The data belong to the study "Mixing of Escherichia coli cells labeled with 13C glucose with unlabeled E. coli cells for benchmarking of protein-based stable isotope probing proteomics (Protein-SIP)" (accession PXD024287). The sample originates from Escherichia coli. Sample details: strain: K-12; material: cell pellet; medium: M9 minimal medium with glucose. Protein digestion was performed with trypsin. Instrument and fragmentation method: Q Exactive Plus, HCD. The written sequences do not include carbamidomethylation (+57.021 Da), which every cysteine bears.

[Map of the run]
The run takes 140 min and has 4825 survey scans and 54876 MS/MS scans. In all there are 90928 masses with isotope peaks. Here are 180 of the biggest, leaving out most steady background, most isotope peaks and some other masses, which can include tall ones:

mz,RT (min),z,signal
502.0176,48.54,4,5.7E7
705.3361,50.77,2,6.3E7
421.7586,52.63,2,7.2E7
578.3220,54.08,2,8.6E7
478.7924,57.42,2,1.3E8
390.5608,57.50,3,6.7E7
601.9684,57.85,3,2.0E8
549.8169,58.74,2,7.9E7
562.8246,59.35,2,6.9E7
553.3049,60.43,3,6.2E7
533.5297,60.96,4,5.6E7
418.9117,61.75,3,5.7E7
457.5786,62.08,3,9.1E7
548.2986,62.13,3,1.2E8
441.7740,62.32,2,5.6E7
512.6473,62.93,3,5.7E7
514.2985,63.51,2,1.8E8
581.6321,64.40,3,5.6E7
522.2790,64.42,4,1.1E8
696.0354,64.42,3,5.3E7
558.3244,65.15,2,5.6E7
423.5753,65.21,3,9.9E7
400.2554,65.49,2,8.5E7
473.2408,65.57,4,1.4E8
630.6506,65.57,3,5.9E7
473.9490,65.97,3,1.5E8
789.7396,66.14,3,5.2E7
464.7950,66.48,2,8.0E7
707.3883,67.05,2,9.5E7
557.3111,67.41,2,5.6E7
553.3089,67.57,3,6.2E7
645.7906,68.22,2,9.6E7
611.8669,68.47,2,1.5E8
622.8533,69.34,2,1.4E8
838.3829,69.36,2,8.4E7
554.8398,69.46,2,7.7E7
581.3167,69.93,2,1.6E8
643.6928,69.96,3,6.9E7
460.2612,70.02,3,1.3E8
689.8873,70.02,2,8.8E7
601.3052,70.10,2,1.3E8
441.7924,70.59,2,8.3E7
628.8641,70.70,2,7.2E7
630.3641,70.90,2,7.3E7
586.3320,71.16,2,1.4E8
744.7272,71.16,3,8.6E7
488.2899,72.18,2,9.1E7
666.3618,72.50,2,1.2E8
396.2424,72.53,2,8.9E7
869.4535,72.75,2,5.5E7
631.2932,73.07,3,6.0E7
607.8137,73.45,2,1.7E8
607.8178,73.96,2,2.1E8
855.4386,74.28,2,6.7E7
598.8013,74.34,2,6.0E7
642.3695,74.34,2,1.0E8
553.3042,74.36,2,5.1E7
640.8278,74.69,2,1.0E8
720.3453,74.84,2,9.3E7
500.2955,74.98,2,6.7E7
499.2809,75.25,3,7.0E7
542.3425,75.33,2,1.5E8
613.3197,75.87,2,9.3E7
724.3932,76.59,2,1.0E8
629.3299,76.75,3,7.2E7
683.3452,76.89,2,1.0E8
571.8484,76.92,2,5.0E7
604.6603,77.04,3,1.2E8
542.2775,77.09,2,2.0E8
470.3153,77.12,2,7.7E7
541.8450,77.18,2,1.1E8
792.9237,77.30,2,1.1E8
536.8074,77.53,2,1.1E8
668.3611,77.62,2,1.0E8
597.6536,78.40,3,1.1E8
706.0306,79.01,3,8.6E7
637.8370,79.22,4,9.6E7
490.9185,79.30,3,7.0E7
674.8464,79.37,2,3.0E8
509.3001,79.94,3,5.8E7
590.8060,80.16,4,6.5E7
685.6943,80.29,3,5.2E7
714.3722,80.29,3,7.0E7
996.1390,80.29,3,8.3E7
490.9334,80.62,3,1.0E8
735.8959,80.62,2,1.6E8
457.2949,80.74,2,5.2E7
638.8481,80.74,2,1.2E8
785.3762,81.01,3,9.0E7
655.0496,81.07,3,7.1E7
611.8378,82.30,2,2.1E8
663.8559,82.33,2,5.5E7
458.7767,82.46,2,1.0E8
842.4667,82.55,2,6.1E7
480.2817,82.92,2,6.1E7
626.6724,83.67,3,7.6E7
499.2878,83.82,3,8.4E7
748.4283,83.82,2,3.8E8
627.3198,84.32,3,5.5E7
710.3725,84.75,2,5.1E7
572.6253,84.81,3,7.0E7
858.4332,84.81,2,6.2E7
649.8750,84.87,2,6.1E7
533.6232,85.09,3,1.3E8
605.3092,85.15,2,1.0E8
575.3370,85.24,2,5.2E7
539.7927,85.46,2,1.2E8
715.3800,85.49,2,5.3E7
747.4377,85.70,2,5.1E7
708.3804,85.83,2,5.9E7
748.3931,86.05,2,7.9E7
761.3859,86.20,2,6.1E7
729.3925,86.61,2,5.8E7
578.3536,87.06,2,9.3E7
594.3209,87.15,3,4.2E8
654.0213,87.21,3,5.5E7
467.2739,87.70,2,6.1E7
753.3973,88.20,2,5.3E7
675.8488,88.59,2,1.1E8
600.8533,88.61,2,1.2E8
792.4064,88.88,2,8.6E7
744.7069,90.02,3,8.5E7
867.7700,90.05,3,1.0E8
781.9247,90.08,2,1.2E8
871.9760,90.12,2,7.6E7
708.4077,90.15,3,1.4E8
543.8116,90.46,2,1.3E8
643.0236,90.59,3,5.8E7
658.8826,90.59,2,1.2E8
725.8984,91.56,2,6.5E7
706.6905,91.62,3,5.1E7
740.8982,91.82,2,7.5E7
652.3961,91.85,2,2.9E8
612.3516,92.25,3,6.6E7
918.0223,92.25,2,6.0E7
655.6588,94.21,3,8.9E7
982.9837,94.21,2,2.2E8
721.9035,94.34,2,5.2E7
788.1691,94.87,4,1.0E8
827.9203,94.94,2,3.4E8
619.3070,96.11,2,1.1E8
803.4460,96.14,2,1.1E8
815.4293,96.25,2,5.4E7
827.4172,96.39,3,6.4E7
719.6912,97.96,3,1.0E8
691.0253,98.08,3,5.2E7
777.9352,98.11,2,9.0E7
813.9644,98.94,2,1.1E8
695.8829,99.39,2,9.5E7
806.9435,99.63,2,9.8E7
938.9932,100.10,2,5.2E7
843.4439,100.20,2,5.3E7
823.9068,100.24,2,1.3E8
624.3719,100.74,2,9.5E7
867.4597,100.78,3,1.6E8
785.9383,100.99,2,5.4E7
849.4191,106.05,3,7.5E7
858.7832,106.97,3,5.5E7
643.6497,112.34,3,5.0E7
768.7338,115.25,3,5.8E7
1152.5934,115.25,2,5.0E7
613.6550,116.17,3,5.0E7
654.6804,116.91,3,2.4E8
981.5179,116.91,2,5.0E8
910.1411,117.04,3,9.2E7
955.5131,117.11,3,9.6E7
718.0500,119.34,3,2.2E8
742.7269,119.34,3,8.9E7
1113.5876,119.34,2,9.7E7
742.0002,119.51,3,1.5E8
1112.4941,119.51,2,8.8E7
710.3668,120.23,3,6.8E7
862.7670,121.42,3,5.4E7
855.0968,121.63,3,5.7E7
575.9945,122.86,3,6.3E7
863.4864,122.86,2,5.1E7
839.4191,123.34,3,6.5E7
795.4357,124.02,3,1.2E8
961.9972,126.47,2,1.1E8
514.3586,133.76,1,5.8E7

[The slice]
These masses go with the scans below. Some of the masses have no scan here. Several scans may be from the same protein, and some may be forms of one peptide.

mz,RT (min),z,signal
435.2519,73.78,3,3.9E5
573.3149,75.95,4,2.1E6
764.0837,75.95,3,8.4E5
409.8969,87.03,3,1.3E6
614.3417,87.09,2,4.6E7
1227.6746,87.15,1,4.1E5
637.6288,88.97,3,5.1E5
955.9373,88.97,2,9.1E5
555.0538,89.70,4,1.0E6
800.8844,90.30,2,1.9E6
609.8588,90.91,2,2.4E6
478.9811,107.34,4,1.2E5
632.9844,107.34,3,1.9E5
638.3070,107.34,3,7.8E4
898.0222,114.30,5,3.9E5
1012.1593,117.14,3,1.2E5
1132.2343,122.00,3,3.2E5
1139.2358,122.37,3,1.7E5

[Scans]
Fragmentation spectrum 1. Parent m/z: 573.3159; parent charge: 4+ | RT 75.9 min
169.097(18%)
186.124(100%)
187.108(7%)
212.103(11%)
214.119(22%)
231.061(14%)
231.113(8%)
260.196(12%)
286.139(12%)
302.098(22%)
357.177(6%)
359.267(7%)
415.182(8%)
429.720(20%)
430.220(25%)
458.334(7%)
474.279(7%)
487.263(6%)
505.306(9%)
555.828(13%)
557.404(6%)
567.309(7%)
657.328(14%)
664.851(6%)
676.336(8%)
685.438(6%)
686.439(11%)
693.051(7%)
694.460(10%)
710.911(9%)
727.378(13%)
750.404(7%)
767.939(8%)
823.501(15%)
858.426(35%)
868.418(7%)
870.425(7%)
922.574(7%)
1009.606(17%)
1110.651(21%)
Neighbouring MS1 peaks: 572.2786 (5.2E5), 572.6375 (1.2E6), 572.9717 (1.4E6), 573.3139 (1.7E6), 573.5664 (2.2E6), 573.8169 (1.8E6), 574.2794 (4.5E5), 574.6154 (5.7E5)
Match: NVDDALKNPNVTSVEHVVVLK
Confidence: 0.99
Lower-ranked matches: n/a
What each peak is: 186.124: a2, 858.426: b16-H2O^2, 302.098: internal DDA, 214.119: b2, 1110.651: y10, 169.097: internal SV-H2O, 1009.606: y9, 823.501: y7, 231.061: internal DD, 555.828: y10^2, 260.196: y2, 212.103: internal NP, 694.460: y6, 710.911: y13^2, 505.306: y9^2, 676.336: b13-NH3^2, 767.939: y14^2, 415.182: internal DDAL, 458.334: y4, 870.425: b8, 693.051: y19^3, 359.267: y3, 187.108: internal SV, 474.279: y13^3, 922.574: y8, 557.404: y5

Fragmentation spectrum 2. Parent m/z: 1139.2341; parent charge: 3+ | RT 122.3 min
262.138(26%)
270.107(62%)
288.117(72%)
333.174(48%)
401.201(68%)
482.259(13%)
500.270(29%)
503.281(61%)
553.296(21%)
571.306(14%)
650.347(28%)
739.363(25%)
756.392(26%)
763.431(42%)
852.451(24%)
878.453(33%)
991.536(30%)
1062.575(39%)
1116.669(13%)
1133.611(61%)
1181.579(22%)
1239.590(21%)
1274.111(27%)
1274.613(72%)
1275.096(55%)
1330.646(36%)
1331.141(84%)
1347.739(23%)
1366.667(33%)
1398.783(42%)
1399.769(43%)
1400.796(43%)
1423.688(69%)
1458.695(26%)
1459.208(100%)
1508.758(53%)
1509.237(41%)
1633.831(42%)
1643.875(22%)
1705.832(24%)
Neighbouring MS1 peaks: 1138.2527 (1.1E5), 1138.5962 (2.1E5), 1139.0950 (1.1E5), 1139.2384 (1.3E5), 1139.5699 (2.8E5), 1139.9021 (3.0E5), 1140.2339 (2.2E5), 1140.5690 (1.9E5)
Match: GTEIVANAIADSEAFSIAGGGDTLAAIDLFGIADK and a sodium ion in place of a proton (+21.982 Da), position not fixed by the fragments
Confidence: 0.90
Lower-ranked matches: n/a
What each peak is: 1331.141: y27^2 iso1, 288.117: b3, 1274.613: y26^2 iso1, 401.201: b4, 270.107: b3-H2O, 503.281: y5, 1133.611: y11, 333.174: y3, 1633.831: y17, 763.431: y7, 1062.575: y10, 1330.646: y27^2, 878.453: y8, 991.536: y9, 500.270: b5, 650.347: y6, 1274.111: y26^2, 756.392: b8, 1458.695: y30^2, 262.138: y2, 739.363: b8-NH3, 852.451: b9-NH3, 1347.739: y13, 553.296: b6-H2O, 571.306: b6, 482.259: b5-H2O

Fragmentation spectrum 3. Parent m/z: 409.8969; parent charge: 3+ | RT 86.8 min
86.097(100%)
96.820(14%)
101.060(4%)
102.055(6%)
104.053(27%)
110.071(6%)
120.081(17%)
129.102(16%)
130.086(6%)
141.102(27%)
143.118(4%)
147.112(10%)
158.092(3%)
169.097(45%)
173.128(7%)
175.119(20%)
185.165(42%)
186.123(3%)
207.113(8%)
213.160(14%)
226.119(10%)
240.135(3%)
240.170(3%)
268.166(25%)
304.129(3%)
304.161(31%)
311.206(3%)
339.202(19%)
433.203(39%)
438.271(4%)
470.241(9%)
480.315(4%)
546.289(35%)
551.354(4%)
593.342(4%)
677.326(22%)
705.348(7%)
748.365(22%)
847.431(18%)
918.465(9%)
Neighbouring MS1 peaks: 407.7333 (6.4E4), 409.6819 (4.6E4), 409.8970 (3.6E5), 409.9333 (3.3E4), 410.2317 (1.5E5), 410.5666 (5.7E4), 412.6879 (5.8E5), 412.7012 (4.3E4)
Match: VLPAVAMLEER
Confidence: 0.99
Lower-ranked matches: n/a
What each peak is: 86.097: immonium L/I, 169.097: internal PA, 185.165: a2, 433.203: y3, 546.289: y4, 304.161: y2, 141.102: internal PA-CO, 104.053: immonium M, 268.166: internal PAV, 677.326: y5, 748.365: y6, 175.119: y1, 339.202: internal PAVA, 847.431: y7, 213.160: b2, 470.241: internal PAVAM, 918.465: y8, 102.055: immonium E, 551.354: b6, 480.315: b5, 158.092: y1-NH3

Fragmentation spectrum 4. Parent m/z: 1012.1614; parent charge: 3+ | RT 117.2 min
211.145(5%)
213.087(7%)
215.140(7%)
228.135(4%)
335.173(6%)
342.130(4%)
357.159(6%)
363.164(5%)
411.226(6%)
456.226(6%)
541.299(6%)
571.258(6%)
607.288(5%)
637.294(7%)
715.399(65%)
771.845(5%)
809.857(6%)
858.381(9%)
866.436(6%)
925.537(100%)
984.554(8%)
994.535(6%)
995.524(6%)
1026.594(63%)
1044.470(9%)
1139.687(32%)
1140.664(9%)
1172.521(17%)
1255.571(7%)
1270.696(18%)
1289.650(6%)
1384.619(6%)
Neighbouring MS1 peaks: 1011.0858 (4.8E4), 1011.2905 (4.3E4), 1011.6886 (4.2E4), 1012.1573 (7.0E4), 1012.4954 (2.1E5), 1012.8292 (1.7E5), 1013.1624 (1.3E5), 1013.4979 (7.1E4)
Match: CPVVDTWWQTETGGFMITPLPGATELK
Confidence: 0.90
Lower-ranked matches: n/a
What each peak is: 925.537: y9, 715.399: y7, 1026.594: y10, 1139.687: y11, 1270.696: y12, 1172.521: b9, 1044.470: b8, 858.381: b7, 1255.571: b10-H2O, 215.140: internal IT, 411.226: internal PVVD, 1384.619: b11-H2O, 571.258: b5, 357.159: b3, 456.226: b4, 211.145: internal PL

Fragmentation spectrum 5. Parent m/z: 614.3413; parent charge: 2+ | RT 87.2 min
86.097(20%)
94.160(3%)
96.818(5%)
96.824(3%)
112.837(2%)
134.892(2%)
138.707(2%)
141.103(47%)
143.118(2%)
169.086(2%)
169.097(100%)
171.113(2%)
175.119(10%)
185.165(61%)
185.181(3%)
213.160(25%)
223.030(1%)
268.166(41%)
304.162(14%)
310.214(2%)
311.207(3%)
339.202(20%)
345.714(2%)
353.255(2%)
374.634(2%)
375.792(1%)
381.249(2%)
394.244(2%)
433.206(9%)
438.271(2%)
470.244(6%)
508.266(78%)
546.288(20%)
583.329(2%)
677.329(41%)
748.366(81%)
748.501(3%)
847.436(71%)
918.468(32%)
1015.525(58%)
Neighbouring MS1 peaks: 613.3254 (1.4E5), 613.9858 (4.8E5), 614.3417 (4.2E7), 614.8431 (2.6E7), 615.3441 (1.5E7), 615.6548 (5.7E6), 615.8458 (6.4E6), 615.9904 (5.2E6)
The same neutral mass as scan 3, at another charge and at about the same time. Recurring here: that scan's y1, y2, y3, y4, y5, y6, y7 and y8.
Match: VLPAVAMLEER
Confidence: 0.99
Lower-ranked matches: n/a
What each peak is: 169.097: internal PA, 748.366: y6, 508.266: y9^2, 847.436: y7, 185.165: a2, 1015.525: y9, 141.103: internal PA-CO, 268.166: internal PAV, 677.329: y5, 918.468: y8, 213.160: b2, 546.288: y4, 86.097: immonium L/I, 339.202: internal PAVA, 304.162: y2, 175.119: y1, 433.206: y3, 470.244: internal PAVAM, 143.118: internal AV-CO, 583.329: internal PAVAML, 381.249: b4, 171.113: internal AV, 310.214: b3, 353.255: a4

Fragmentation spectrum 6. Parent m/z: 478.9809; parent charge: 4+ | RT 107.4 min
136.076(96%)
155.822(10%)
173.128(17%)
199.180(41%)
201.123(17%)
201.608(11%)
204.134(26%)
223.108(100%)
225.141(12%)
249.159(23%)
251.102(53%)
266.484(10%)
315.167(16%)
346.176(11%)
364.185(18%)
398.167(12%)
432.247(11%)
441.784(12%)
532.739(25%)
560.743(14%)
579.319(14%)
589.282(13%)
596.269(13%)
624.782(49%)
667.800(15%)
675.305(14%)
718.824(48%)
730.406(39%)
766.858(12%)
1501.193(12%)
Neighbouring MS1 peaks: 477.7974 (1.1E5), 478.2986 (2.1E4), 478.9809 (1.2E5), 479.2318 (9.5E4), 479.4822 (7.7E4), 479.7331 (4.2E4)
Match: ISYISTGGGAFLEFVEGK, carrying a calcium ion in place of two protons (+37.947 Da) at an undetermined site
Confidence: 0.90
Lower-ranked matches: n/a
What each peak is: 223.108: internal SY-CO, 136.076: immonium Y, 251.102: internal SY, 624.782: y12^2, 718.824: y14^2, 204.134: y2, 364.185: b3, 201.123: b2, 173.128: a2, 315.167: y3-H2O, 579.319: y5, 675.305: y13^2, 596.269: y11^2, 766.858: y15-NH3^2, 346.176: b3-H2O, 432.247: y4

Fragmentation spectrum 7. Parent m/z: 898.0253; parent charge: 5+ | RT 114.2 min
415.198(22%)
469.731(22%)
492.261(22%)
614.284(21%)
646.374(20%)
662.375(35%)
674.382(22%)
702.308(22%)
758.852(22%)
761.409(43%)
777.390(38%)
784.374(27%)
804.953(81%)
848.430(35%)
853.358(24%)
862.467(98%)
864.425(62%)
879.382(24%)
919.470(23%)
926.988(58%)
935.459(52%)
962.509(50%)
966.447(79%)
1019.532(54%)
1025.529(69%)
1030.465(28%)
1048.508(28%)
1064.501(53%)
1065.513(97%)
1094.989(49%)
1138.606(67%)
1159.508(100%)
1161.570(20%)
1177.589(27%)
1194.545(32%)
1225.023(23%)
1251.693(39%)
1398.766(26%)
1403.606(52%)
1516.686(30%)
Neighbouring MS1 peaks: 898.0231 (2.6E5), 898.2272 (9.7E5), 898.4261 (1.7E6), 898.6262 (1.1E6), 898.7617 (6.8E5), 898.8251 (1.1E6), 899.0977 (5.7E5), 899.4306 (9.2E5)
Match: DLWWHDLVEQASDQHQAEEMNAEDPLFILYTSGSTGKPK
Confidence: 0.99
Lower-ranked matches: n/a
What each peak is: 1159.508: b19^2, 862.467: y9, 1065.513: b8, 804.953: y15^2, 966.447: b7, 1025.529: y10, 1138.606: y11, 926.988: y17^2, 1019.532: y19^2, 962.509: y18^2, 1094.989: b18^2, 761.409: y8, 1251.693: y12, 1194.545: b9, 1030.465: b17^2, 1398.766: y13, 853.358: b6, 1225.023: b20^2, 674.382: y7, 415.198: b3

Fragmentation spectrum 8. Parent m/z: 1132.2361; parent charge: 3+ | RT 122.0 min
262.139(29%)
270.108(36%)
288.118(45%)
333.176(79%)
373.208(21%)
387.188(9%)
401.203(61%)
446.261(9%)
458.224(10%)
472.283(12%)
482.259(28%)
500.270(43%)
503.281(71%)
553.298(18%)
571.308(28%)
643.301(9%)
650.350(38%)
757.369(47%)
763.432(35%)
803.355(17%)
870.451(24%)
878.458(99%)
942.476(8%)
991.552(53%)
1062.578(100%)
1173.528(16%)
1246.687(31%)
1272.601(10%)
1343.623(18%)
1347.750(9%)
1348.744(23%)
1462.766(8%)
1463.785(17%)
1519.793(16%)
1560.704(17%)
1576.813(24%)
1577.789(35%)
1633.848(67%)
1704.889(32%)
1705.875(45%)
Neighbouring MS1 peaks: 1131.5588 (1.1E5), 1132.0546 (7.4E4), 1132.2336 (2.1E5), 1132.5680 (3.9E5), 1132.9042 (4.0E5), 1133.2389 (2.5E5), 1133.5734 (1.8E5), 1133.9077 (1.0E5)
Compared with scan 2, the neutral mass is about 20.99 Da lighter. Shared peaks include that scan's y5, y6, y7, y8, y9, y10, y13 and y17.
Match: GTEIVAN[+0.9840]AIADSEAFSIAGGGDTLAAIDLFGIADK
Confidence: 0.95
Lower-ranked matches: n/a
What each peak is: 1062.578: y10, 878.458: y8, 333.176: y3, 503.281: y5, 1633.848: y17, 401.203: b4, 991.552: y9, 757.369: b8, 288.118: b3, 500.270: b5, 650.350: y6, 270.108: b3-H2O, 763.432: y7, 1704.889: y18, 1246.687: y12, 262.139: y2, 482.259: b5-H2O, 571.308: b6, 1576.813: y16, 870.451: b9, 373.208: a4, 1343.623: b14, 553.298: b6-H2O, 1560.704: b16-NH3, 1519.793: y15, 1272.601: b13, 446.261: y4, 1347.750: y13, 387.188: internal IADS, 1462.766: y14

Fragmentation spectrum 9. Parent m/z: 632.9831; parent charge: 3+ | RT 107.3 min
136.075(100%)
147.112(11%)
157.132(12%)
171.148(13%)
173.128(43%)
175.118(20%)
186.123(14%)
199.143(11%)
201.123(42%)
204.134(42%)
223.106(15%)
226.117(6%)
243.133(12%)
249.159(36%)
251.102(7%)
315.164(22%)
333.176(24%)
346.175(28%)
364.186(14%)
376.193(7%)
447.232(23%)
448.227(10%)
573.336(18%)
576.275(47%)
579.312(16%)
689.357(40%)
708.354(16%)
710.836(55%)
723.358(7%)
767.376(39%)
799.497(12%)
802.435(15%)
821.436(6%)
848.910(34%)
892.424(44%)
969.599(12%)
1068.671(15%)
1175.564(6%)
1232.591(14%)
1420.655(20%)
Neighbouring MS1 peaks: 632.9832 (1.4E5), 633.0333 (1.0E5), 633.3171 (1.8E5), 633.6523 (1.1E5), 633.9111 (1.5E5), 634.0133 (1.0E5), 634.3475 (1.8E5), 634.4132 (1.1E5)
Match: no confident match

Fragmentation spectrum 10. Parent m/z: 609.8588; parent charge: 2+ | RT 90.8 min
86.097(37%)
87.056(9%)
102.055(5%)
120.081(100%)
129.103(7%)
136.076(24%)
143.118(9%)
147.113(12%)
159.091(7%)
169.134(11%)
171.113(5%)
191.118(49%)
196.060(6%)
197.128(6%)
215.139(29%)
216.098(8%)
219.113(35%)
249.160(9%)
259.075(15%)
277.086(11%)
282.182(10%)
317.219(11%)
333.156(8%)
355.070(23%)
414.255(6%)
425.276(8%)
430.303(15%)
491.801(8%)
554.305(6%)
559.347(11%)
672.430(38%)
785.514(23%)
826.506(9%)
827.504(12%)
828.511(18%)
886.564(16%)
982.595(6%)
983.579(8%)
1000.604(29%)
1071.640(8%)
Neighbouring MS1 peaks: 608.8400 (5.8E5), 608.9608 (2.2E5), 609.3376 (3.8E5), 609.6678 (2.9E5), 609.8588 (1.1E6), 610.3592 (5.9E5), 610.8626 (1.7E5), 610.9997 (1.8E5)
Match: FANTLLELGIK
Confidence: 0.99
Lower-ranked matches: n/a
What each peak is: 120.081: immonium F, 191.118: a2, 672.430: y6, 86.097: immonium L/I, 219.113: b2, 215.139: internal TL, 1000.604: y9, 785.514: y7, 886.564: y8, 430.303: y4, 147.113: y1, 559.347: y5, 317.219: y3, 143.118: internal LG-CO, 87.056: immonium N, 1071.640: y10, 491.801: y9-H2O^2, 216.098: internal NT, 333.156: b3, 983.579: y9-NH3, 129.103: y1-H2O, 197.128: internal TL-H2O, 982.595: y9-H2O, 171.113: internal LG, 102.055: immonium E

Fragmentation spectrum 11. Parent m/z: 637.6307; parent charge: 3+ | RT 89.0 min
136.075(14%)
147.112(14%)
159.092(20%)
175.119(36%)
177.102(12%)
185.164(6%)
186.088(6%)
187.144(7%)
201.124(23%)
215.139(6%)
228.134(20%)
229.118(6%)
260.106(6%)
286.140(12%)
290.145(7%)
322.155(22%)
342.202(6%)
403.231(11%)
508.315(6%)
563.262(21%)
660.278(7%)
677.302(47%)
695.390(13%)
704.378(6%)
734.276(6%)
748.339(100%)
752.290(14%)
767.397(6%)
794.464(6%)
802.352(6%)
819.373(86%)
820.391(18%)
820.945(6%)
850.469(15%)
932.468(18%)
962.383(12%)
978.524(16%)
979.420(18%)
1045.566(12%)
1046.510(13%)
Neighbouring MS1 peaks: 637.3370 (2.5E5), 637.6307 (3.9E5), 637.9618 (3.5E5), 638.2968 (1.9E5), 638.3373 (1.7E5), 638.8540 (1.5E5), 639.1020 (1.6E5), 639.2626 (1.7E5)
Match: WYEDGTLNLAANCLDR
Confidence: 0.99
Lower-ranked matches: n/a
What each peak is: 748.339: y6, 819.373: y7, 677.302: y5, 175.119: y1, 201.124: internal LD-CO, 322.155: a2, 563.262: y4, 228.134: internal LN, 159.092: immonium W, 932.468: y8, 979.420: b8, 136.075: immonium Y, 752.290: b6, 1046.510: y9, 962.383: b8-NH3, 403.231: y3, 290.145: y2, 187.144: internal TL-CO, 660.278: y5-NH3, 229.118: internal LD, 215.139: internal TL, 802.352: y7-NH3, 186.088: internal AN, 734.276: b6-H2O

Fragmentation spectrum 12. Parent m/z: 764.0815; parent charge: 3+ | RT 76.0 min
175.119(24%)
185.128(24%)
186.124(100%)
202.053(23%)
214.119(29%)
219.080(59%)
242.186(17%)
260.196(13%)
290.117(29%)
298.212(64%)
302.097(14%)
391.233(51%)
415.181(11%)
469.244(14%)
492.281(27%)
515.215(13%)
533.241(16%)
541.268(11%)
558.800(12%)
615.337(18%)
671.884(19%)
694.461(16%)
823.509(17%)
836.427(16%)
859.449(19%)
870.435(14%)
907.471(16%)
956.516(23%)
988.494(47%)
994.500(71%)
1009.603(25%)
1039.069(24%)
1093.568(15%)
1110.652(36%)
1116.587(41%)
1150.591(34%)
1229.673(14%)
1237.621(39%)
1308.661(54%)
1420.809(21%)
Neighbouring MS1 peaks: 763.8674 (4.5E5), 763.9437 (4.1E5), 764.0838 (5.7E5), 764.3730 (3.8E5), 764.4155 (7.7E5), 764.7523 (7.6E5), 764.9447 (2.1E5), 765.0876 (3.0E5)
Same neutral mass as scan 1, in a different charge state and at about the same time. The peaks in common include that scan's b2, b8, y2, y6, y7, y9 and y10.
Match: NVDDALKNPNVTSVEHVVVLK
Confidence: 0.90
Lower-ranked matches: n/a
What each peak is: 186.124: a2, 1110.652: y10, 214.119: b2, 1009.603: y9, 1039.069: y19^2, 1420.809: y13, 823.509: y7, 242.186: y2-H2O, 694.461: y6, 302.097: internal DDA, 870.435: b8, 515.215: b5, 260.196: y2, 541.268: b10^2, 415.181: internal DDAL
Likely also present: ALLLKEDEIVIDR (2+), giving 175.119: y1, 185.128: b2, 298.212: b3, 859.449: y7, 988.494: y8, 1116.587: y9, 1229.673: y10

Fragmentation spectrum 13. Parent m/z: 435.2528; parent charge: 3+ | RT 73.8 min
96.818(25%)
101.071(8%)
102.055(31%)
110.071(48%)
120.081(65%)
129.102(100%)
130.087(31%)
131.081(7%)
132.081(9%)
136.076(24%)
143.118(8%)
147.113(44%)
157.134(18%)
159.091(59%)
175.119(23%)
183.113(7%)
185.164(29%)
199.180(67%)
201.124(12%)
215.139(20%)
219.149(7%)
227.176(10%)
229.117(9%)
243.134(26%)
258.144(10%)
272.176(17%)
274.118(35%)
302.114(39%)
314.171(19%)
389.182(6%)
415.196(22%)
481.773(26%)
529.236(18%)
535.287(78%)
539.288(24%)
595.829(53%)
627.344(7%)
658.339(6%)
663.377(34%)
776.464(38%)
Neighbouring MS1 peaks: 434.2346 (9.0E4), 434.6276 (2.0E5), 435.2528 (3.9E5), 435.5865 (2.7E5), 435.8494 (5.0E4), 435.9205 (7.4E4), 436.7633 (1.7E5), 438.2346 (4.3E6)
Match: ILDWIKPYQK
Confidence: 0.99
Lower-ranked matches: n/a
What each peak is: 129.102: y1-H2O, 535.287: y4, 199.180: a2, 159.091: immonium W, 595.829: y9^2, 147.113: y1, 302.114: internal DW, 776.464: y6, 274.118: internal DW-CO, 663.377: y5, 130.087: y1-NH3, 481.773: y7^2, 539.288: y8^2, 136.076: immonium Y, 415.196: internal LDW, 201.124: internal LD-CO, 227.176: b2, 258.144: y2-NH3, 229.117: internal LD, 101.071: immonium Q, 389.182: internal PYQ

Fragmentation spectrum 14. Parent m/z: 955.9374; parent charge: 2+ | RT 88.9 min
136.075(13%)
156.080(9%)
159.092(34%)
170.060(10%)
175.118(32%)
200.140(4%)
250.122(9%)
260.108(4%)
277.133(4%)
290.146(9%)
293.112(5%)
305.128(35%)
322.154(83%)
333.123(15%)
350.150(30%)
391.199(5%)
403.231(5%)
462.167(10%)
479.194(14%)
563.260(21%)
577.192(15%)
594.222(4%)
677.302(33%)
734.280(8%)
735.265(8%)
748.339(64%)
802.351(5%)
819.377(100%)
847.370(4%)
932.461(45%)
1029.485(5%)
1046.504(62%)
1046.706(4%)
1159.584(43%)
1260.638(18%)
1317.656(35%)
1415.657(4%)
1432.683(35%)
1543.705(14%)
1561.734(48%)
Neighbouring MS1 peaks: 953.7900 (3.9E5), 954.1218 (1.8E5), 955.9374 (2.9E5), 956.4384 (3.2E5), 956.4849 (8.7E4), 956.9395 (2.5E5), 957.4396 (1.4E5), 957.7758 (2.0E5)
The same neutral mass as scan 11, at another charge and at about the same time. The peaks in common include scan 11's y2, y3, y4, y5, y6, y7, y8 and y9.
Match: WYEDGTLNLAANCLDR
Confidence: 0.99
Lower-ranked matches: n/a
What each peak is: 819.377: y7, 322.154: a2, 748.339: y6, 1046.504: y9, 1561.734: y14, 932.461: y8, 1159.584: y10, 1432.683: y13, 1317.656: y12, 159.092: immonium W, 677.302: y5, 175.118: y1, 350.150: b2, 563.260: y4, 1260.638: y11, 479.194: b3, 1543.705: y14-H2O, 136.075: immonium Y, 290.146: y2, 734.280: b6-H2O, 802.351: y7-NH3, 1029.485: y9-NH3, 403.231: y3, 293.112: internal YE, 1415.657: y13-NH3, 594.222: b4

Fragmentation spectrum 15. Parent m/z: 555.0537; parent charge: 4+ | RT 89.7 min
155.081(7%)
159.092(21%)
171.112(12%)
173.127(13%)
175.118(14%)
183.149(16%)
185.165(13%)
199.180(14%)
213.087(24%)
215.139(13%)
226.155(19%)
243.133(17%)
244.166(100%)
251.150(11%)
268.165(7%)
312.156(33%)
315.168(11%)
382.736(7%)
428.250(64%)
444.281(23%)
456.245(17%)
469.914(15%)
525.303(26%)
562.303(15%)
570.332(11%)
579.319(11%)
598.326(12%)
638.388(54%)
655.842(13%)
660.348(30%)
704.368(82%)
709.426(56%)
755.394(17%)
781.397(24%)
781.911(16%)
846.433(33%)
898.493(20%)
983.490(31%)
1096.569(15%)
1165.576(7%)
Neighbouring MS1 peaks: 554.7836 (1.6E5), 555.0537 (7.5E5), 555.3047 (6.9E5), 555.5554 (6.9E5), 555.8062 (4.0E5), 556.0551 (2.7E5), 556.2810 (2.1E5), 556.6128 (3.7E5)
Match: KEIGPLATPDVLHWTDSLPK
Confidence: 0.99
Lower-ranked matches: n/a
What each peak is: 244.166: y2, 704.368: y12^2, 428.250: b4, 709.426: b7, 638.388: b6, 846.433: y7, 312.156: internal PDV, 983.490: y8, 525.303: b5, 213.087: internal PD, 781.397: y14-H2O^2, 444.281: y4, 159.092: immonium W, 226.155: y2-H2O, 243.133: internal EI, 562.303: internal PDVLH, 469.914: y12^3, 1096.569: y9, 655.842: y11^2, 215.139: internal EI-CO, 171.112: internal IG, 598.326: y10^2, 251.150: internal LH, 155.081: internal GP, 268.165: internal IGP

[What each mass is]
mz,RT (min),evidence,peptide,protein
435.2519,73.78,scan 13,ILDWIKPYQK,acs
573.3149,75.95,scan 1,NVDDALKNPNVTSVEHVVVLK,acs
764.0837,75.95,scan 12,NVDDALKNPNVTSVEHVVVLK,acs
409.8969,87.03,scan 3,VLPAVAMLEER,pgk
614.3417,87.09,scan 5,VLPAVAMLEER,pgk
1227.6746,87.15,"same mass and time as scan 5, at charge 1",VLPAVAMLEER,pgk
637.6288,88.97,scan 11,WYEDGTLNLAANCLDR,acs
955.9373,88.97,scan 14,WYEDGTLNLAANCLDR,acs
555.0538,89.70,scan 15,KEIGPLATPDVLHWTDSLPK,acs
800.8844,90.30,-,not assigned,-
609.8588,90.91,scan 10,FANTLLELGIK,acs
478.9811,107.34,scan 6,ISYISTGGGAFLEFVEGK + a calcium ion in place of two protons (+37.947 Da) (site open),pgk
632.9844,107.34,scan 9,not assigned,-
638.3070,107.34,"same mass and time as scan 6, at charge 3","ISYISTGGGAFLEFVEGK and a calcium ion in place of two protons (+37.947 Da), position not fixed by the fragments",pgk
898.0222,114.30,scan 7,DLWWHDLVEQASDQHQAEEMNAEDPLFILYTSGSTGKPK,acs
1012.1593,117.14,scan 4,CPVVDTWWQTETGGFMITPLPGATELK,acs
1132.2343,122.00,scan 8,GTEIVAN[+0.9840]AIADSEAFSIAGGGDTLAAIDLFGIADK,pgk
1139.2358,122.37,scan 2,GTEIVANAIADSEAFSIAGGGDTLAAIDLFGIADK with a sodium ion in place of a proton (+21.982 Da); the site is not settled,pgk

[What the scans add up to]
- Scans 1, 4, 7, 10, 11, 12, 13, 14 and 15: 7 peptides of Acetyl-coenzyme A synthetase (acs, P27550). These scans cover residues 45-54, 69-84, 120-130, 201-221, 234-272, 407-433 and 585-604 of its 652 residues.
- Scans 2, 3, 5, 6 and 8: 3 peptides of Phosphoglycerate kinase (pgk, Q8XD03). These scans cover residues 321-384 of its 387 residues.